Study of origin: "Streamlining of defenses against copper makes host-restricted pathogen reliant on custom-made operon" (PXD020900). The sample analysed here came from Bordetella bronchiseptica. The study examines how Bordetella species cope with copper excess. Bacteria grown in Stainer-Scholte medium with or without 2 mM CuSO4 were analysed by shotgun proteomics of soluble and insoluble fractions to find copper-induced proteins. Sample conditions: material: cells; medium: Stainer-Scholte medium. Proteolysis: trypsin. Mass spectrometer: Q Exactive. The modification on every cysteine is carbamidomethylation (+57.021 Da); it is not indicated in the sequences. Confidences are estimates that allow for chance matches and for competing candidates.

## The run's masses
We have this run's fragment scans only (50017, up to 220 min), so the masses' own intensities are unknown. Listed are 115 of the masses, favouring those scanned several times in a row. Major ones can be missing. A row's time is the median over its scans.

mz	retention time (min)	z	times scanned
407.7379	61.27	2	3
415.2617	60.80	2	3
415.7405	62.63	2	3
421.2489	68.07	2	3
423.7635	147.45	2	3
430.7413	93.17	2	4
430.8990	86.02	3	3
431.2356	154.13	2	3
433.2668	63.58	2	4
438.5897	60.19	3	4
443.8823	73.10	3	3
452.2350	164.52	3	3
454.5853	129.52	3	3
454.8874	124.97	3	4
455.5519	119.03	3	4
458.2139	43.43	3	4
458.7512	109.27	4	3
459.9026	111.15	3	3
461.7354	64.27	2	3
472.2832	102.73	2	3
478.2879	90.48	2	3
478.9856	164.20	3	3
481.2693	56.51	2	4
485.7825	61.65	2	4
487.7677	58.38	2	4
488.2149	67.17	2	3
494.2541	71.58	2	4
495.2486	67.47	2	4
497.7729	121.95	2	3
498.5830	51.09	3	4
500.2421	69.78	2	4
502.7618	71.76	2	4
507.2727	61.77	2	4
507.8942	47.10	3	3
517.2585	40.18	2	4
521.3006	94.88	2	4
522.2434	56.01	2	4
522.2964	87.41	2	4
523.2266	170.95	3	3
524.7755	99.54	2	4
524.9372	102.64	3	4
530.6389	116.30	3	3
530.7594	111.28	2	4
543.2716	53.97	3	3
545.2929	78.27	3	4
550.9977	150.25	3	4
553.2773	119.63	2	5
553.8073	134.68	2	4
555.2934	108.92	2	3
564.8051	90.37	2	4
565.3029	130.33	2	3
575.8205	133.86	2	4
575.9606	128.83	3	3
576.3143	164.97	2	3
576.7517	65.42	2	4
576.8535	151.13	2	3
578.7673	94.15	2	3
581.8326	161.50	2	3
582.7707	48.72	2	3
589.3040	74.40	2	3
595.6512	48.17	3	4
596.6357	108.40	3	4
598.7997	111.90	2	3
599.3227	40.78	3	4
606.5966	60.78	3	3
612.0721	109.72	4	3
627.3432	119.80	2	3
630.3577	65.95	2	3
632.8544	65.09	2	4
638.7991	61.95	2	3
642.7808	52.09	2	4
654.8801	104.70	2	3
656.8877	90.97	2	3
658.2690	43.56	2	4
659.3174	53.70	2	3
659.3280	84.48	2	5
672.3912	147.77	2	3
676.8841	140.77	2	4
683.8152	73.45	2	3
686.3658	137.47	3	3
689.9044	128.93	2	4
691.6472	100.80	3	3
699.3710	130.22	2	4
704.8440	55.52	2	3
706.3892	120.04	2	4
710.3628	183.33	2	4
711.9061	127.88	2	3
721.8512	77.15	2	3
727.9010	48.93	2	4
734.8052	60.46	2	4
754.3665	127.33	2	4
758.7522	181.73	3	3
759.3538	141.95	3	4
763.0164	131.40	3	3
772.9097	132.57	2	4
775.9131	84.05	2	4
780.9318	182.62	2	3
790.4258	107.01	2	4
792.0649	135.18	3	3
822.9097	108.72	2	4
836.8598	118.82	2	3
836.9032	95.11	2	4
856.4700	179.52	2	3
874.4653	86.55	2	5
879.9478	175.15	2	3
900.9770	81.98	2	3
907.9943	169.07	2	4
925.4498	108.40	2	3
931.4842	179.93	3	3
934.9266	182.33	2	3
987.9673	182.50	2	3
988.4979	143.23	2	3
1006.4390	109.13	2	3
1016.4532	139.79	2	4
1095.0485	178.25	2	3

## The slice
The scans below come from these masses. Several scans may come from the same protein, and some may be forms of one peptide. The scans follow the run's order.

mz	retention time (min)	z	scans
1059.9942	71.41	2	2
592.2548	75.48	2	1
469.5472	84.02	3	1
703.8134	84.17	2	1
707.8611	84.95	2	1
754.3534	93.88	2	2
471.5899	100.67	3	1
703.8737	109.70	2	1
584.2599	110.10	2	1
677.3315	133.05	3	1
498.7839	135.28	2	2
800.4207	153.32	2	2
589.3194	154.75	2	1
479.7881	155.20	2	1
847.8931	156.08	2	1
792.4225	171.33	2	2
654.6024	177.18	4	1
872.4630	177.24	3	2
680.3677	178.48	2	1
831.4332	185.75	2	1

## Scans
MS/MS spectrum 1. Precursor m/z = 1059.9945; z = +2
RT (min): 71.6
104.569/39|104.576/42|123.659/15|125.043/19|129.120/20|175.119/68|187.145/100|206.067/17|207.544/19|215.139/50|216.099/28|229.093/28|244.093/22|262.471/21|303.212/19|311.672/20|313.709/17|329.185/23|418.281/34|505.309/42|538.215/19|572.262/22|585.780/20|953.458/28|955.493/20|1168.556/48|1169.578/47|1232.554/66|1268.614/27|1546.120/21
Assignment: no reliable match

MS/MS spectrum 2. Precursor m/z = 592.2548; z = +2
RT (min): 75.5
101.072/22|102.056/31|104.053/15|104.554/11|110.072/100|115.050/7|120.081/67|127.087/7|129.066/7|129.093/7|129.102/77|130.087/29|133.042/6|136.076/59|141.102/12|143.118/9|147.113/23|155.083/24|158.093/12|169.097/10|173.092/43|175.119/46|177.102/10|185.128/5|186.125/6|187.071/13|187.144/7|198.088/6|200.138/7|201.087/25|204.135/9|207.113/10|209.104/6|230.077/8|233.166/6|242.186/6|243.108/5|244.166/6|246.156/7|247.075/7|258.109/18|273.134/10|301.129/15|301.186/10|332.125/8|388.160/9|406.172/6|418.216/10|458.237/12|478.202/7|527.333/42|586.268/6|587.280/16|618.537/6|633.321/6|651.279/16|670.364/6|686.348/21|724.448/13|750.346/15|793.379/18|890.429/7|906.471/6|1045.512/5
Assignment: GGDGFVEM[Oxidation]AER
Certainty: confident
Protein: HAD hydrolase, family IIB (L490_0709, A0ABR4RGF1)
Annotation: 120.081 -> imm. F | 175.119 -> y1 | 102.056 -> imm. E | 686.348 -> y6-CH4SO | 651.279 -> y5 | 587.280 -> y5-CH4SO | 104.053 -> imm. M | 750.346 -> y6 | 158.093 -> y1-NH3 | 458.237 -> y4-CH4SO | 230.077 -> b3 | 115.050 -> b2

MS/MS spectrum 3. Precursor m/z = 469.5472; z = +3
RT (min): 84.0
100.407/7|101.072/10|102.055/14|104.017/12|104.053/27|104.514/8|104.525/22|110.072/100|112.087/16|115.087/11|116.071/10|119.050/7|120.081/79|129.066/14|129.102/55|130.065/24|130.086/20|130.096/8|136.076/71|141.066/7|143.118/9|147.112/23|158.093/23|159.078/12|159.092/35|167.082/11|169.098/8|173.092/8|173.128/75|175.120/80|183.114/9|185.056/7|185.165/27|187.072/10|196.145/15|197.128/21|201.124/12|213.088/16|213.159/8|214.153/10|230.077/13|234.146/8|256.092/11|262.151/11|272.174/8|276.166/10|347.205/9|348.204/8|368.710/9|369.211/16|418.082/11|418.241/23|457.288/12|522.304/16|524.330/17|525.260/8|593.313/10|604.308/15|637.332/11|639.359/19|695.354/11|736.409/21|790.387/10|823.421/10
Assignment: MNAHYWADAATR
Certainty: confident
Protein: HAD hydrolase, family IIB (L490_0709, A0ABR4RGF1)
Annotation: 110.072 -> imm. H | 175.120 -> y1 | 136.076 -> imm. Y | 159.092 -> imm. W | 104.053 -> imm. M | 418.241 -> y4 | 158.093 -> y1-NH3 | 112.087 -> imm. R-NH3 | 604.308 -> y6 | 790.387 -> y7 | 276.166 -> y2 | 347.205 -> y3

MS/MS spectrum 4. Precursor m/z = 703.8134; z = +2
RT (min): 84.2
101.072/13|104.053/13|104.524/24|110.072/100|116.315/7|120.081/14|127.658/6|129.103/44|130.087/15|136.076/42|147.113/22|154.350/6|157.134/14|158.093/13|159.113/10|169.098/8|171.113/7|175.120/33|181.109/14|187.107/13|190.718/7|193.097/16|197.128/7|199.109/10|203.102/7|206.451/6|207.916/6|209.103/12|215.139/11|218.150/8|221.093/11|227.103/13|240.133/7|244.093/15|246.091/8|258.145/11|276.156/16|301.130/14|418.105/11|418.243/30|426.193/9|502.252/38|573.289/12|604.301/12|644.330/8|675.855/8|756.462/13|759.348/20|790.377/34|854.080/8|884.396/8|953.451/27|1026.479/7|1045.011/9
Same neutral mass as scan 3, in a different charge state and at about the same time. Shared peaks include scan 3's y1, y4, y6 and y7.
Assignment: MNAHYWADAATR
Certainty: confident
Protein: HAD hydrolase, family IIB (L490_0709, A0ABR4RGF1)
Annotation: 110.072 -> imm. H | 136.076 -> imm. Y | 790.377 -> y7 | 175.120 -> y1 | 418.243 -> y4 | 953.451 -> y8 | 104.053 -> imm. M | 158.093 -> y1-NH3 | 604.301 -> y6 | 246.091 -> b2

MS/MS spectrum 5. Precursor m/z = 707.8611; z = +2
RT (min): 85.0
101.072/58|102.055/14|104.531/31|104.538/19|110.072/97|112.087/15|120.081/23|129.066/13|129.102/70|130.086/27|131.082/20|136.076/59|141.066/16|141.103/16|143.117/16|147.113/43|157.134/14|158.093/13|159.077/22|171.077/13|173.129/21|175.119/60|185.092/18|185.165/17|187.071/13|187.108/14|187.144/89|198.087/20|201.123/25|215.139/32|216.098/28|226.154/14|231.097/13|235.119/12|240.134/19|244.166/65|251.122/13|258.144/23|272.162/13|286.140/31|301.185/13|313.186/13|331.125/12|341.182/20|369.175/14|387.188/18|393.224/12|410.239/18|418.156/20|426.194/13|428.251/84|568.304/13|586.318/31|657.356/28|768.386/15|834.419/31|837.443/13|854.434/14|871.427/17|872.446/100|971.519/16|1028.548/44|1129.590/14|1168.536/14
Assignment: GDLTGVSQAGTPSPK
Certainty: confident
Protein: PF05872 family protein (L490_1663, A0ABR4RDC8)
Annotation: 872.446 -> y9 | 428.251 -> y4 | 129.102 -> y1-H2O | 244.166 -> y2 | 101.072 -> imm. Q | 1028.548 -> y11 | 147.113 -> y1 | 286.140 -> b3 | 586.318 -> y6 | 657.356 -> y7 | 130.086 -> y1-NH3 | 258.144 -> a3 | 387.188 -> b4 | 410.239 -> y4-H2O | 971.519 -> y10 | 768.386 -> y8-NH3 | 226.154 -> y2-H2O | 369.175 -> b4-H2O | 854.434 -> y9-H2O | 1129.590 -> y12 | 568.304 -> y6-H2O | 313.186 -> y3-H2O | 272.162 -> int(LTG) | 426.194 -> b5-H2O

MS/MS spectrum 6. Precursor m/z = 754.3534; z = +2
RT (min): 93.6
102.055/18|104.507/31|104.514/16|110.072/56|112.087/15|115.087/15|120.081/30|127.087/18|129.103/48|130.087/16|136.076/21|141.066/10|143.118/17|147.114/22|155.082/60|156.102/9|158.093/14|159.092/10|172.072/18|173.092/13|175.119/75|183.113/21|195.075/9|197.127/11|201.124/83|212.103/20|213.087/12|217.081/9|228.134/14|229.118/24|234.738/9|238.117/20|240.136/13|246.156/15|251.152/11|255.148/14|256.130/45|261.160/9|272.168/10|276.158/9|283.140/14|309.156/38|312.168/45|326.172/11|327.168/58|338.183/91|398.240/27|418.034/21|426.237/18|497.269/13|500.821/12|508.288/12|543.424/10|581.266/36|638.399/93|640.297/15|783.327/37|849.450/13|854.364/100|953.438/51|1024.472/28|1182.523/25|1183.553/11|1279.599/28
Assignment: EVPGTAVASDQDYR
Certainty: confident
Protein: HAD hydrolase, family IIB (L490_0709, A0ABR4RGF1)
Annotation: 854.364 -> y7 | 338.183 -> y2 | 201.124 -> a2 | 175.119 -> y1 | 327.168 -> int(PGTA) | 953.438 -> y8 | 256.130 -> int(PGT) | 783.327 -> y6 | 581.266 -> y4 | 1279.599 -> y12 | 1024.472 -> y9 | 229.118 -> b2 | 136.076 -> imm. Y | 238.117 -> int(PGT-H2O) | 102.055 -> a1 | 426.237 -> int(PGTAV) | 112.087 -> imm. R-NH3 | 640.297 -> y12++ | 158.093 -> y1-NH3 | 497.269 -> int(PGTAVA) | 326.172 -> b3

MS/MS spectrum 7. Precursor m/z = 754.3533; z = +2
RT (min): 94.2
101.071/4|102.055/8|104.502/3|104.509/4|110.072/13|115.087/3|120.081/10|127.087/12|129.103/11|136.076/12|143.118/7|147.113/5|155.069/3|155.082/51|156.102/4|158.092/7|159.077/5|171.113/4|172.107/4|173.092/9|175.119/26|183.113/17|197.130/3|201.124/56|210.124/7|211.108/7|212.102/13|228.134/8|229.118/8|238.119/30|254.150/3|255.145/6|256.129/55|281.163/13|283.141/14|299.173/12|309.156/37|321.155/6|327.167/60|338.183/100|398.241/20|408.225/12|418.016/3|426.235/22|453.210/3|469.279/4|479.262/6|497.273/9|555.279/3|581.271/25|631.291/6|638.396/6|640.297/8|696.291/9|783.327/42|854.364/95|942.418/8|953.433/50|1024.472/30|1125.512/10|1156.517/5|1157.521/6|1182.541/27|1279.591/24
Same precursor as scan 6. Shared peaks include scan 6's y2, y4, y6, y7, y8, y9, y12 and y12++.
Assignment: EVPGTAVASDQDYR
Certainty: confident
Protein: HAD hydrolase, family IIB (L490_0709, A0ABR4RGF1)
Annotation: 338.183 -> y2 | 854.364 -> y7 | 327.167 -> int(PGTA) | 201.124 -> a2 | 256.129 -> int(PGT) | 155.082 -> int(PG) | 953.433 -> y8 | 783.327 -> y6 | 238.119 -> int(PGT-H2O) | 1024.472 -> y9 | 1182.541 -> y11 | 175.119 -> y1 | 581.271 -> y4 | 1279.591 -> y12 | 426.235 -> int(PGTAV) | 127.087 -> int(PG-CO) | 136.076 -> imm. Y | 1125.512 -> y10 | 497.273 -> int(PGTAVA) | 173.092 -> int(TA) | 696.291 -> y5 | 229.118 -> b2 | 102.055 -> a1 | 640.297 -> y12++ | 143.118 -> int(AV-CO) | 158.092 -> y1-NH3 | 211.108 -> b2-H2O | 321.155 -> y2-NH3 | 631.291 -> y12-H2O++ | 159.077 -> int(GT) | 101.071 -> imm. Q | 171.113 -> int(AV) | 555.279 -> b6 | 254.150 -> int(VPG) | 453.210 -> y3 | 197.130 -> int(VP)

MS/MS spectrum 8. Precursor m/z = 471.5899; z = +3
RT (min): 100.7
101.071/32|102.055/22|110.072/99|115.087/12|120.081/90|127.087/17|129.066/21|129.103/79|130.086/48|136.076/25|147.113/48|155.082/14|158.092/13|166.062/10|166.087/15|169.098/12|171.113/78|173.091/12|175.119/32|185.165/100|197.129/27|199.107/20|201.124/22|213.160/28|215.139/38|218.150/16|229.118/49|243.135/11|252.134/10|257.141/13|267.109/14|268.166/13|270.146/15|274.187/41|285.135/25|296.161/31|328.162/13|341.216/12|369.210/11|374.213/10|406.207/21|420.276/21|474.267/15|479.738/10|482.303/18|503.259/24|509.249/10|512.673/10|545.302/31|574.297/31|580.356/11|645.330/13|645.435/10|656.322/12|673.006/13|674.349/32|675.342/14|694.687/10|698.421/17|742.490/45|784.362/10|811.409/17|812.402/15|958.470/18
Assignment: IVEIFHEAGAQAK
Certainty: confident
Protein: HAD hydrolase, family IIB (L490_0709, A0ABR4RGF1)
Annotation: 185.165 -> a2 | 110.072 -> imm. H | 120.081 -> imm. F | 129.103 -> y1-H2O | 147.113 -> y1 | 130.086 -> y1-NH3 | 674.349 -> y7 | 101.071 -> imm. Q | 545.302 -> y6 | 213.160 -> b2 | 201.124 -> y2-NH3 | 102.055 -> imm. E | 406.207 -> y8++ | 958.470 -> y9 | 811.409 -> y8 | 218.150 -> y2 | 474.267 -> y5 | 328.162 -> int(AGAQ) | 479.738 -> y9++

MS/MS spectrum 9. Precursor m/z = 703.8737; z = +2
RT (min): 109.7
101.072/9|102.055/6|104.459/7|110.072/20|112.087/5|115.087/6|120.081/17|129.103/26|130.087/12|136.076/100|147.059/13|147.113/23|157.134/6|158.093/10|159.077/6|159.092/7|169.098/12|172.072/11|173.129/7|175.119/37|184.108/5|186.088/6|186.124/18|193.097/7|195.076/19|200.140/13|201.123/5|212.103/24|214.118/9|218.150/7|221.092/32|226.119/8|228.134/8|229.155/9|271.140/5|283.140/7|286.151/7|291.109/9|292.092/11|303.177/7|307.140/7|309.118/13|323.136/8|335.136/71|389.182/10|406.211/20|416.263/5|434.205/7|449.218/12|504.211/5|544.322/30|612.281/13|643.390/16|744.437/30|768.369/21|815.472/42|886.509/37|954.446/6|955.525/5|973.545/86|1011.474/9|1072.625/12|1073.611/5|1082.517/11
Assignment: YGNVSAATVGAIQR
Certainty: confident
Protein: PF05872 family protein (L490_1663, A0ABR4RDC8)
Annotation: 136.076 -> imm. Y | 973.545 -> y10 | 335.136 -> b3 | 815.472 -> y8 | 175.119 -> y1 | 886.509 -> y9 | 221.092 -> b2 | 544.322 -> y5 | 744.437 -> y7 | 406.211 -> a4 | 186.124 -> int(NV-CO) | 643.390 -> y6 | 172.072 -> int(GN) | 158.093 -> y1-NH3 | 214.118 -> int(NV) | 101.072 -> imm. Q | 228.134 -> int(VGA) | 307.140 -> a3 | 434.205 -> b4 | 173.129 -> int(TV-CO) | 193.097 -> a2 | 286.151 -> y2-NH3 | 303.177 -> y2 | 159.077 -> int(SA) | 201.123 -> int(TV) | 416.263 -> y3 | 112.087 -> imm. R-NH3 | 504.211 -> b5-NH3 | 955.525 -> y10-H2O | 271.140 -> int(GNV)
Further peaks fit a co-eluting peptide: NPNAGWGVYCAAK [z=2] - 147.113 -> y1 | 212.103 -> b2 | 218.150 -> y2 | 449.218 -> y4 | 612.281 -> y5 | 768.369 -> y7 | 954.446 -> y8 | 1011.474 -> y9 | 1082.517 -> y10

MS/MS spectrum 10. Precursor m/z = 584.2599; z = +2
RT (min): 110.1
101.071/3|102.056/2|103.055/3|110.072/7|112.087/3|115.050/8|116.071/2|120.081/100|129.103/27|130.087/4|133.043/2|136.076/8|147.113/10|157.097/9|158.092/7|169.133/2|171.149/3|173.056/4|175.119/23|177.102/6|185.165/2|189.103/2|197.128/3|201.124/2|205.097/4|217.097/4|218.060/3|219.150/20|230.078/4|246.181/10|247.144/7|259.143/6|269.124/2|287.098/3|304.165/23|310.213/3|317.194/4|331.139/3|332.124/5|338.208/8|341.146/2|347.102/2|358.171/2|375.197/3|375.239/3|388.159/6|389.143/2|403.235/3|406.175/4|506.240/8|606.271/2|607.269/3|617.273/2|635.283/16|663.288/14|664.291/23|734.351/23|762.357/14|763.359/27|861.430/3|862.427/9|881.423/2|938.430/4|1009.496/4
Relative to scan 2, this peptide measures about 15.99 Da lighter. Shared peaks include scan 2's b2, b3 and y1. Shifted by that mass: that scan's y5 to 635.283, y6 to 734.351.
Assignment: GGDGFVEMAER
Certainty: confident
Protein: HAD hydrolase, family IIB (L490_0709, A0ABR4RGF1)
Annotation: 120.081 -> imm. F | 734.351 -> y6 | 175.119 -> y1 | 304.165 -> y2 | 219.150 -> int(FV-CO) | 635.283 -> y5 | 115.050 -> b2 | 506.240 -> y4 | 247.144 -> int(FV) | 158.092 -> y1-NH3 | 177.102 -> int(GF-CO) | 230.078 -> b3 | 173.056 -> int(GD) | 205.097 -> int(GF) | 375.197 -> y3 | 112.087 -> imm. R-NH3 | 287.098 -> b4 | 881.423 -> y7 | 617.273 -> y5-H2O | 358.171 -> y3-NH3 | 102.056 -> imm. E
Further peaks fit a co-eluting peptide: GVFVVGCEAAR [z=2] - 157.097 -> b2 | 317.194 -> y3 | 403.235 -> b4 | 606.271 -> y5 | 663.288 -> y6 | 762.357 -> y7 | 861.430 -> y8

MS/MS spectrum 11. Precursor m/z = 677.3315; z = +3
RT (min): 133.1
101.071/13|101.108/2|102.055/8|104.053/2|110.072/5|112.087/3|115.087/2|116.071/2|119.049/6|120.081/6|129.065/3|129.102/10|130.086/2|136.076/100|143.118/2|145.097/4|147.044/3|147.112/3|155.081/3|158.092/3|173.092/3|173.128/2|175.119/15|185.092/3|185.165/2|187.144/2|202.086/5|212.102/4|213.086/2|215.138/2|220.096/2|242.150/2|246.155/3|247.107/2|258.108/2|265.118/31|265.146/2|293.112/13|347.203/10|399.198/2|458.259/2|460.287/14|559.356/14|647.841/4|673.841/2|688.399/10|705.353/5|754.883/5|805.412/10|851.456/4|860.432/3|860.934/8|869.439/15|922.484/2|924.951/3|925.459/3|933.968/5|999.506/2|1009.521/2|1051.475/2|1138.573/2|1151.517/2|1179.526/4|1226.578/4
Assignment: YEQTVDRESAYEVLTAR
Certainty: confident
Protein: PF05872 family protein (L490_1663, A0ABR4RDC8)
Annotation: 136.076 -> imm. Y | 265.118 -> a2 | 869.439 -> y15++ | 175.119 -> y1 | 460.287 -> y4 | 559.356 -> y5 | 101.071 -> imm. Q | 293.112 -> b2 | 347.203 -> y3 | 805.412 -> y14++ | 688.399 -> y6 | 102.055 -> imm. E | 860.934 -> y15-NH3++ | 933.968 -> y16++ | 705.353 -> y12++ | 754.883 -> y13++ | 145.097 -> int(TA-CO) | 851.456 -> y7 | 1179.526 -> b10 | 647.841 -> y11++ | 925.459 -> y16-H2O++ iso1 | 860.432 -> y15-H2O++ | 155.081 -> int(TA-H2O) | 246.155 -> y2 | 173.092 -> int(TA) | 112.087 -> imm. R-NH3 | 924.951 -> y16-H2O++ | 158.092 -> y1-NH3 | 1009.521 -> y9 | 215.138 -> int(LT) | 258.108 -> int(EQ) | 187.144 -> int(LT-CO) | 1138.573 -> y10

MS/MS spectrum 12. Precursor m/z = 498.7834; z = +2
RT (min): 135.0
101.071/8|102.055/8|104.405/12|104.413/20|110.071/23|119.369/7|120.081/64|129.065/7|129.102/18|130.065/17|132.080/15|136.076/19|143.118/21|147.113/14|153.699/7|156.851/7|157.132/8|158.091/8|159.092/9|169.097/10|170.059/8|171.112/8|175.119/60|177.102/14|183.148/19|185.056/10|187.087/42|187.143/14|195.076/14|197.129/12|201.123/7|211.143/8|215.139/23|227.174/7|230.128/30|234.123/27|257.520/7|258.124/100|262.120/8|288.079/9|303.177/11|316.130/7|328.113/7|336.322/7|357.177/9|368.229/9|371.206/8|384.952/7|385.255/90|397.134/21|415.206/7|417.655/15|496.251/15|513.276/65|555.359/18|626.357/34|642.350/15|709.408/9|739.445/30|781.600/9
Assignment: AWILPPGSR
Certainty: fairly confident
Protein: PF05872 family protein (L490_1663, A0ABR4RDC8)
Annotation: 258.124 -> b2 | 513.276 -> y5 | 175.119 -> y1 | 626.357 -> y6 | 739.445 -> y7 | 230.128 -> a2 | 496.251 -> y5-NH3 | 159.092 -> imm. W | 371.206 -> b3 | 158.091 -> y1-NH3

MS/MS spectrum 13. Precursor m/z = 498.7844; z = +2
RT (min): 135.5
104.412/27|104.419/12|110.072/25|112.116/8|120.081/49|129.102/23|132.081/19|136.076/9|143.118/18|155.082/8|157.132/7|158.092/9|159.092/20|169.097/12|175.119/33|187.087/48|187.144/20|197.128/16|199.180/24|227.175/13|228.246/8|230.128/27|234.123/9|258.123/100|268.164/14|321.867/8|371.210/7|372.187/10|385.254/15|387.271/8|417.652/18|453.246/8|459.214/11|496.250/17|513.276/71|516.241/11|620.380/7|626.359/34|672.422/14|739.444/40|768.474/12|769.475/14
Same precursor as scan 12. Shared peaks include scan 12's b2, b3, y1, y5, y6 and y7.
Assignment: AWILPPGSR
Certainty: confident
Protein: PF05872 family protein (L490_1663, A0ABR4RDC8)
Annotation: 258.123 -> b2 | 513.276 -> y5 | 739.444 -> y7 | 626.359 -> y6 | 175.119 -> y1 | 230.128 -> a2 | 199.180 -> int(IL-CO) | 159.092 -> imm. W | 496.250 -> y5-NH3 | 227.175 -> int(IL) | 158.092 -> y1-NH3 | 155.082 -> int(PG) | 371.210 -> b3

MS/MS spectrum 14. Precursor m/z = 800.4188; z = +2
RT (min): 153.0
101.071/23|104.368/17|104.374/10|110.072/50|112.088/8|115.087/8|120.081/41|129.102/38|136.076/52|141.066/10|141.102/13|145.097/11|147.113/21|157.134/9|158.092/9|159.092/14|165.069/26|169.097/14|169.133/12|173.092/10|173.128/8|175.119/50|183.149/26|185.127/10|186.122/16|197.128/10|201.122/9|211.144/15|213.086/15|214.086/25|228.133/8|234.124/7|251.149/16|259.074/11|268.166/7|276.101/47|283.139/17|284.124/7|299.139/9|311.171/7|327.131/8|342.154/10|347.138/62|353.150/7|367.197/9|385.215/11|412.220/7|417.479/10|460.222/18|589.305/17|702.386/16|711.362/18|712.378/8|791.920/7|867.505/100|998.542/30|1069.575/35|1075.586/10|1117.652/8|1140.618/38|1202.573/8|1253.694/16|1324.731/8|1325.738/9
Assignment: M[Oxidation]QALAAMPAPVAASVR
Certainty: fairly confident
Protein: HAD hydrolase, family IIB (L490_0709, A0ABR4RGF1)
Annotation: 867.505 -> y9 | 347.138 -> b3 | 175.119 -> y1 | 276.101 -> b2 | 1140.618 -> y12 | 1069.575 -> y11 | 998.542 -> y10 | 101.071 -> imm. Q | 460.222 -> b4 | 283.139 -> b3-CH4SO | 1253.694 -> y13 | 259.074 -> b2-NH3 | 1325.738 -> y14 iso1 | 158.092 -> y1-NH3 | 112.088 -> imm. R-NH3 | 1324.731 -> y14 | 268.166 -> int(APV)

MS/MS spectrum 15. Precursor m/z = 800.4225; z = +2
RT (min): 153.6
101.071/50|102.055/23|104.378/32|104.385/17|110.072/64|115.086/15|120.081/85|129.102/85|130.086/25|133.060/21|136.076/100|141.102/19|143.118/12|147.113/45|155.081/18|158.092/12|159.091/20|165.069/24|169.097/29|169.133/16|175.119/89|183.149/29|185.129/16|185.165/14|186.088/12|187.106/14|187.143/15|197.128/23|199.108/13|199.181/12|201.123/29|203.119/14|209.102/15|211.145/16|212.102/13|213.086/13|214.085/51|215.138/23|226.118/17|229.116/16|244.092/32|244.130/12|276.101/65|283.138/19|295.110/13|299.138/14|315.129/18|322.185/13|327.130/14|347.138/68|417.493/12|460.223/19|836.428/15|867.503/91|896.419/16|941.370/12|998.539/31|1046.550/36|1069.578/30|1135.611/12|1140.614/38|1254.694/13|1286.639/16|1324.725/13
Same precursor as scan 14. Recurring here: scan 14's b3, b4, y1, y9, y10, y11, y12 and y14.
Assignment: M[Oxidation]QALAAMPAPVAASVR
Certainty: fairly confident
Protein: HAD hydrolase, family IIB (L490_0709, A0ABR4RGF1)
Annotation: 867.503 -> y9 | 175.119 -> y1 | 347.138 -> b3 | 276.101 -> b2 | 101.071 -> imm. Q | 1140.614 -> y12 | 998.539 -> y10 | 1069.578 -> y11 | 283.138 -> b3-CH4SO | 460.223 -> b4 | 212.102 -> b2-CH4SO | 1324.725 -> y14 | 158.092 -> y1-NH3

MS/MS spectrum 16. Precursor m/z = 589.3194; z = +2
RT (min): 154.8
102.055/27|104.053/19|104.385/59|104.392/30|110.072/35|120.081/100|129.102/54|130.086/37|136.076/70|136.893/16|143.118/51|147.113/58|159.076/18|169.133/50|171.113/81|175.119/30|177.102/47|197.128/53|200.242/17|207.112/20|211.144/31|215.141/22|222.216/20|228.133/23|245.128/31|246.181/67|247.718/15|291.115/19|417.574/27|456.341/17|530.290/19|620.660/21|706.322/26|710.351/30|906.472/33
Assignment: IGTPVFMADVK
Certainty: fairly confident
Protein: PF05872 family protein (L490_1663, A0ABR4RDC8)
Annotation: 120.081 -> imm. F | 171.113 -> b2 | 246.181 -> y2 | 147.113 -> y1 | 129.102 -> y1-H2O | 143.118 -> a2 | 130.086 -> y1-NH3 | 906.472 -> y8 | 710.351 -> y6 | 104.053 -> imm. M

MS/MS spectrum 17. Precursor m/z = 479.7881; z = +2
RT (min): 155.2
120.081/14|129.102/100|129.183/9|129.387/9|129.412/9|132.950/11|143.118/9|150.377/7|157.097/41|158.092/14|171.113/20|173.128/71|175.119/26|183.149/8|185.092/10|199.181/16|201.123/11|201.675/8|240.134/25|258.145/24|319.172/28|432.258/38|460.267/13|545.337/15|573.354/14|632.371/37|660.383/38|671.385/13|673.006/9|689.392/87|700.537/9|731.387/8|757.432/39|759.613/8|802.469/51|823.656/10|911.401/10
Assignment: GVLGSLLGSR
Certainty: confident
Protein: PF05872 family protein (L490_1663, A0ABR4RDC8)
Annotation: 129.102 -> a2 | 689.392 -> y7 | 173.128 -> int(SL-CO) | 802.469 -> y8 | 157.097 -> b2 | 432.258 -> y4 | 632.371 -> y6 | 319.172 -> y3 | 175.119 -> y1 | 240.134 -> int(LGS-H2O) | 258.145 -> int(LGS) | 171.113 -> int(LG) | 545.337 -> y5 | 158.092 -> y1-NH3 | 671.385 -> y7-H2O | 201.123 -> int(SL) | 143.118 -> int(LG-CO)

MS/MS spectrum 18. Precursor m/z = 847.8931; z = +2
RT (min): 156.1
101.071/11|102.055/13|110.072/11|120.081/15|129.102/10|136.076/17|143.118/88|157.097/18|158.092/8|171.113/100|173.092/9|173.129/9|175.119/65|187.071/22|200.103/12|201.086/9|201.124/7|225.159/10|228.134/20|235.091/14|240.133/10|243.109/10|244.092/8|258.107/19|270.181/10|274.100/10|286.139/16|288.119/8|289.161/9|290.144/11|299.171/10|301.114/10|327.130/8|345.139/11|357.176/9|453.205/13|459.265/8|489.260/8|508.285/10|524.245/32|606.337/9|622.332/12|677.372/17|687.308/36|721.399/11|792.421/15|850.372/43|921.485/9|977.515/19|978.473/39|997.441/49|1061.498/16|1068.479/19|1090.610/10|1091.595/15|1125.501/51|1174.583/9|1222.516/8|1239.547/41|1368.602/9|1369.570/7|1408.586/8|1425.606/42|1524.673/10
Assignment: AVVGENGAFYYAYDR
Certainty: confident
Protein: HAD hydrolase, family IIB (L490_0709, A0ABR4RGF1)
Annotation: 171.113 -> b2 | 143.118 -> a2 | 175.119 -> y1 | 1125.501 -> y9 | 997.441 -> y7 | 850.372 -> y6 | 1425.606 -> y12 | 1239.547 -> y10 | 687.308 -> y5 | 524.245 -> y4 | 187.071 -> int(GE) | 1068.479 -> y8 | 157.097 -> int(VG) | 136.076 -> imm. Y | 286.139 -> int(VGE) | 120.081 -> imm. F | 102.055 -> imm. E | 453.205 -> y3 | 290.144 -> y2 | 243.109 -> int(NGA) | 1524.673 -> y13 | 270.181 -> b3 | 129.102 -> int(VG-CO) | 301.114 -> int(GEN) | 244.092 -> int(EN) | 158.092 -> y1-NH3 | 1222.516 -> y10-NH3 | 1408.586 -> y12-NH3

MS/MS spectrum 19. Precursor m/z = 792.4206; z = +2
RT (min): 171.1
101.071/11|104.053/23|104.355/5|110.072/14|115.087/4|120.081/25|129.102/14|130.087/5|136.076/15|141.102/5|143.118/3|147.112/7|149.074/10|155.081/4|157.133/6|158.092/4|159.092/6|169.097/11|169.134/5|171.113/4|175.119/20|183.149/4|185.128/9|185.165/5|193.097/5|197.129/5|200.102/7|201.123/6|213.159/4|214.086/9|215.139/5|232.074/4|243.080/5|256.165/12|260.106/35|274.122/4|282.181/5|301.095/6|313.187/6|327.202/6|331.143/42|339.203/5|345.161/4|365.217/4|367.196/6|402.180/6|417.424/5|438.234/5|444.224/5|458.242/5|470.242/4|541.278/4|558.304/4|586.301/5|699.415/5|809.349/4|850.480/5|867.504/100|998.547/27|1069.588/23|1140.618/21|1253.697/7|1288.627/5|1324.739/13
Relative to scan 14, this peptide measures about 16.00 Da lighter. Recurring here: scan 14's y1, y9, y10, y11, y12, y13 and y14. Moved by the same mass: scan 14's b2 to 260.106, b3 to 331.143, b4 to 444.224.
Assignment: MQALAAMPAPVAASVR
Certainty: confident
Protein: HAD hydrolase, family IIB (L490_0709, A0ABR4RGF1)
Annotation: 867.504 -> y9 | 331.143 -> b3 | 260.106 -> b2 | 998.547 -> y10 | 1069.588 -> y11 | 104.053 -> imm. M | 1140.618 -> y12 | 175.119 -> y1 | 1324.739 -> y14 | 256.165 -> int(ALA) | 101.071 -> imm. Q | 169.097 -> int(PA) | 185.128 -> int(AL) | 1253.697 -> y13 | 200.102 -> int(QA) | 157.133 -> int(AL-CO) | 327.202 -> int(ALAA) | 313.187 -> int(QAL) | 169.134 -> int(PV-CO) | 586.301 -> b6 | 197.129 -> int(PV) | 339.203 -> int(APVA) | 141.102 -> int(PA-CO) | 444.224 -> b4 | 699.415 -> y7 | 850.480 -> y9-NH3 | 243.080 -> b2-NH3 | 365.217 -> int(PAPV) | 558.304 -> a6 | 158.092 -> y1-NH3 | 171.113 -> int(VA) | 274.122 -> int(AAM) | 143.118 -> int(VA-CO)

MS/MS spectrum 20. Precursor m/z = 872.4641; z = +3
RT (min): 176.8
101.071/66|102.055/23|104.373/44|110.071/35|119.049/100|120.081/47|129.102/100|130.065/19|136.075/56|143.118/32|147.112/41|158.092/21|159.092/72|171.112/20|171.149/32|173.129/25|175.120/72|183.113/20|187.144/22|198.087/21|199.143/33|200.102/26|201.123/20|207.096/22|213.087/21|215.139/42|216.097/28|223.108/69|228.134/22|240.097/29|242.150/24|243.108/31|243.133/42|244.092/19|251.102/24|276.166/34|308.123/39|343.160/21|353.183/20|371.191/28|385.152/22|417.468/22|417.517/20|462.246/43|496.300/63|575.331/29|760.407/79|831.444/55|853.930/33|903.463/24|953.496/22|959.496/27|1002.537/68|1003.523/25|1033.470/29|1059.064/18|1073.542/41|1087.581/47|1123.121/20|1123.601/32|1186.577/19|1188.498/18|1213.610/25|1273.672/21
Assignment: LEQAGIVVVPITGRPAGWCDHIAR
Certainty: fairly confident
Protein: HAD hydrolase, family IIB (L490_0709, A0ABR4RGF1)
Annotation: 159.092 -> imm. W | 175.120 -> y1 | 1002.537 -> y18++ | 101.071 -> imm. Q | 496.300 -> y4 | 1087.581 -> y20++ | 243.133 -> b2 | 215.139 -> a2 | 110.071 -> imm. H | 853.930 -> y15++ | 371.191 -> b3 | 903.463 -> y16++ | 242.150 -> int(AGI) | 102.055 -> imm. E | 158.092 -> y1-NH3 | 353.183 -> b3-H2O | 1123.121 -> y21++ | 1059.064 -> y19++

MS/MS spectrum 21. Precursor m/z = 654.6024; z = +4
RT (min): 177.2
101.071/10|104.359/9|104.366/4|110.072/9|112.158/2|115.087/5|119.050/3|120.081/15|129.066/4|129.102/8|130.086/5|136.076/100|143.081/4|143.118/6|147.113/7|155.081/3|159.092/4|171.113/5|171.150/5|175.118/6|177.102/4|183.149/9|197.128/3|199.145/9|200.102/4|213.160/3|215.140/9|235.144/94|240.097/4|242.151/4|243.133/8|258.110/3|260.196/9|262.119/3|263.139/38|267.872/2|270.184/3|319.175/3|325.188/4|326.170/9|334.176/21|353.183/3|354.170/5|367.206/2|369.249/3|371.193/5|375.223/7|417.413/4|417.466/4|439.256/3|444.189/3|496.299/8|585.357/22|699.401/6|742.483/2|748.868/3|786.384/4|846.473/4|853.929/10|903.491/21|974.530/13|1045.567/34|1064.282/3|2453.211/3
The same neutral mass as scan 20, in a different charge state and at about the same time. The peaks in common include that scan's b2, b3, y1, y4 and y15++.
Assignment: LEQAGIVVVPITGRPAGWCDHIAR
Certainty: fairly confident
Protein: HAD hydrolase, family IIB (L490_0709, A0ABR4RGF1)
Annotation: 101.071 -> imm. Q | 853.929 -> y15++ | 215.140 -> a2 | 110.072 -> imm. H | 496.299 -> y4 | 243.133 -> b2 | 175.118 -> y1 | 371.193 -> b3 | 354.170 -> b3-NH3 | 159.092 -> imm. W | 748.868 -> y13++ | 353.183 -> b3-H2O
Further peaks fit a co-eluting peptide: YVAAGFNPIDLK [z=2] - 147.113 -> y1 | 260.196 -> y2 | 263.139 -> b2 | 334.176 -> b3 | 375.223 -> y3 | 585.357 -> y5 | 699.401 -> y6 | 846.473 -> y7 | 903.491 -> y8 | 974.530 -> y9 | 1045.567 -> y10

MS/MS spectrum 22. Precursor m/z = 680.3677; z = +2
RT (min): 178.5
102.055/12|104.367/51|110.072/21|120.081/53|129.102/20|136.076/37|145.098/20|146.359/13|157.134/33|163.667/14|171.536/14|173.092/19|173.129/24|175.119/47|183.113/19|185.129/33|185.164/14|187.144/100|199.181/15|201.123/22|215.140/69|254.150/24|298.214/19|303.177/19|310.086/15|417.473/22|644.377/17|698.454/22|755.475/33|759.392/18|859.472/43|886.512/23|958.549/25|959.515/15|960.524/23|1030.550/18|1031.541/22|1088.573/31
Assignment: ATVSDMGPLLLSR
Certainty: fairly confident
Protein: PF05872 family protein (L490_1663, A0ABR4RDC8)
Annotation: 175.119 -> y1 | 755.475 -> y7 | 1088.573 -> y10 | 254.150 -> b3-H2O | 886.512 -> y8 | 698.454 -> y6 | 145.098 -> a2 | 173.092 -> b2

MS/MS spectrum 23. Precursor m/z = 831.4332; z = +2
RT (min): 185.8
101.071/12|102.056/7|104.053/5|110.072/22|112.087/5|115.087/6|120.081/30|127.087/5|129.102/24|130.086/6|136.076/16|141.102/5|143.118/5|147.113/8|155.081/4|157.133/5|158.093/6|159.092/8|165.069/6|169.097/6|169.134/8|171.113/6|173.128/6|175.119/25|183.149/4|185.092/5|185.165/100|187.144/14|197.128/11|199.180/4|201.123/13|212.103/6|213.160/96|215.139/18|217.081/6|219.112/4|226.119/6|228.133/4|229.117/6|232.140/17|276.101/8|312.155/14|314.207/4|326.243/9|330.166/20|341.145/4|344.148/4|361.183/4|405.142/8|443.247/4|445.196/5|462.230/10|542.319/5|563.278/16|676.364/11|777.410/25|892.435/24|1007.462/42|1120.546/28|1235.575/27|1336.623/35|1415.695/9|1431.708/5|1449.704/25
Assignment: IVLTDIDDTLTTEGR
Certainty: confident
Protein: HAD hydrolase, family IIB (L490_0709, A0ABR4RGF1)
Annotation: 185.165 -> a2 | 213.160 -> b2 | 1007.462 -> y9 | 1336.623 -> y12 | 1120.546 -> y10 | 1235.575 -> y11 | 777.410 -> y7 | 1449.704 -> y13 | 175.119 -> y1 | 892.435 -> y8 | 330.166 -> int(LTD) | 215.139 -> int(LT) | 232.140 -> y2 | 563.278 -> y5 | 312.155 -> int(LTD-H2O) | 187.144 -> int(LT-CO) | 201.123 -> int(DI-CO) | 676.364 -> y6 | 197.128 -> int(LT-H2O) | 462.230 -> y4 | 326.243 -> b3 | 102.056 -> imm. E | 229.117 -> int(DI) | 158.093 -> y1-NH3 | 217.081 -> int(TD) | 445.196 -> int(TDID) | 542.319 -> b5 | 112.087 -> imm. R-NH3 | 361.183 -> y3 | 443.247 -> int(LTDI) | 314.207 -> int(VLT)

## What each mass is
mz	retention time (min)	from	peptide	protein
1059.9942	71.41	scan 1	no label	-
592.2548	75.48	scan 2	GGDGFVEM[Oxidation]AER	HAD hydrolase, family IIB (A0ABR4RGF1)
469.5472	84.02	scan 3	MNAHYWADAATR	HAD hydrolase, family IIB (A0ABR4RGF1)
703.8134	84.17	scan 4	MNAHYWADAATR	HAD hydrolase, family IIB (A0ABR4RGF1)
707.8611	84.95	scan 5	GDLTGVSQAGTPSPK	PF05872 family protein (A0ABR4RDC8)
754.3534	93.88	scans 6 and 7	EVPGTAVASDQDYR	HAD hydrolase, family IIB (A0ABR4RGF1)
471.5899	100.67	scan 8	IVEIFHEAGAQAK	HAD hydrolase, family IIB (A0ABR4RGF1)
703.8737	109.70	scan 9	YGNVSAATVGAIQR	PF05872 family protein (A0ABR4RDC8)
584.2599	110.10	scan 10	GGDGFVEMAER	HAD hydrolase, family IIB (A0ABR4RGF1)
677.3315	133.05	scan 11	YEQTVDRESAYEVLTAR	PF05872 family protein (A0ABR4RDC8)
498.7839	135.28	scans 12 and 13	AWILPPGSR	PF05872 family protein (A0ABR4RDC8)
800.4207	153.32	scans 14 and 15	M[Oxidation]QALAAMPAPVAASVR	HAD hydrolase, family IIB (A0ABR4RGF1)
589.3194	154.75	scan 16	IGTPVFMADVK	PF05872 family protein (A0ABR4RDC8)
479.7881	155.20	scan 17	GVLGSLLGSR	PF05872 family protein (A0ABR4RDC8)
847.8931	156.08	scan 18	AVVGENGAFYYAYDR	HAD hydrolase, family IIB (A0ABR4RGF1)
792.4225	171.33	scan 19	MQALAAMPAPVAASVR	HAD hydrolase, family IIB (A0ABR4RGF1)
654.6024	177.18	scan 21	LEQAGIVVVPITGRPAGWCDHIAR	HAD hydrolase, family IIB (A0ABR4RGF1)
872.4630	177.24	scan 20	LEQAGIVVVPITGRPAGWCDHIAR	HAD hydrolase, family IIB (A0ABR4RGF1)
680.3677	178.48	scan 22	ATVSDMGPLLLSR	PF05872 family protein (A0ABR4RDC8)
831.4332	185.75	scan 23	IVLTDIDDTLTTEGR	HAD hydrolase, family IIB (A0ABR4RGF1)

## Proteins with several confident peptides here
- Scans 2, 3, 4, 6, 7, 8, 10, 14, 15, 18, 19, 20, 21 and 23: 8 peptides of HAD hydrolase, family IIB (L490_0709, A0ABR4RGF1). These scans cover residues 1-31, 43-66, 72-86, 91-102, 119-132, 155-167 and 249-259 of its 265 residues.
- Scans 5, 9, 11, 12, 13, 16, 17 and 22: 7 peptides of PF05872 family protein (L490_1663, A0ABR4RDC8). These scans cover residues 50-75, 110-122, 172-185, 378-386, 408-424 and 495-504 of its 506 residues.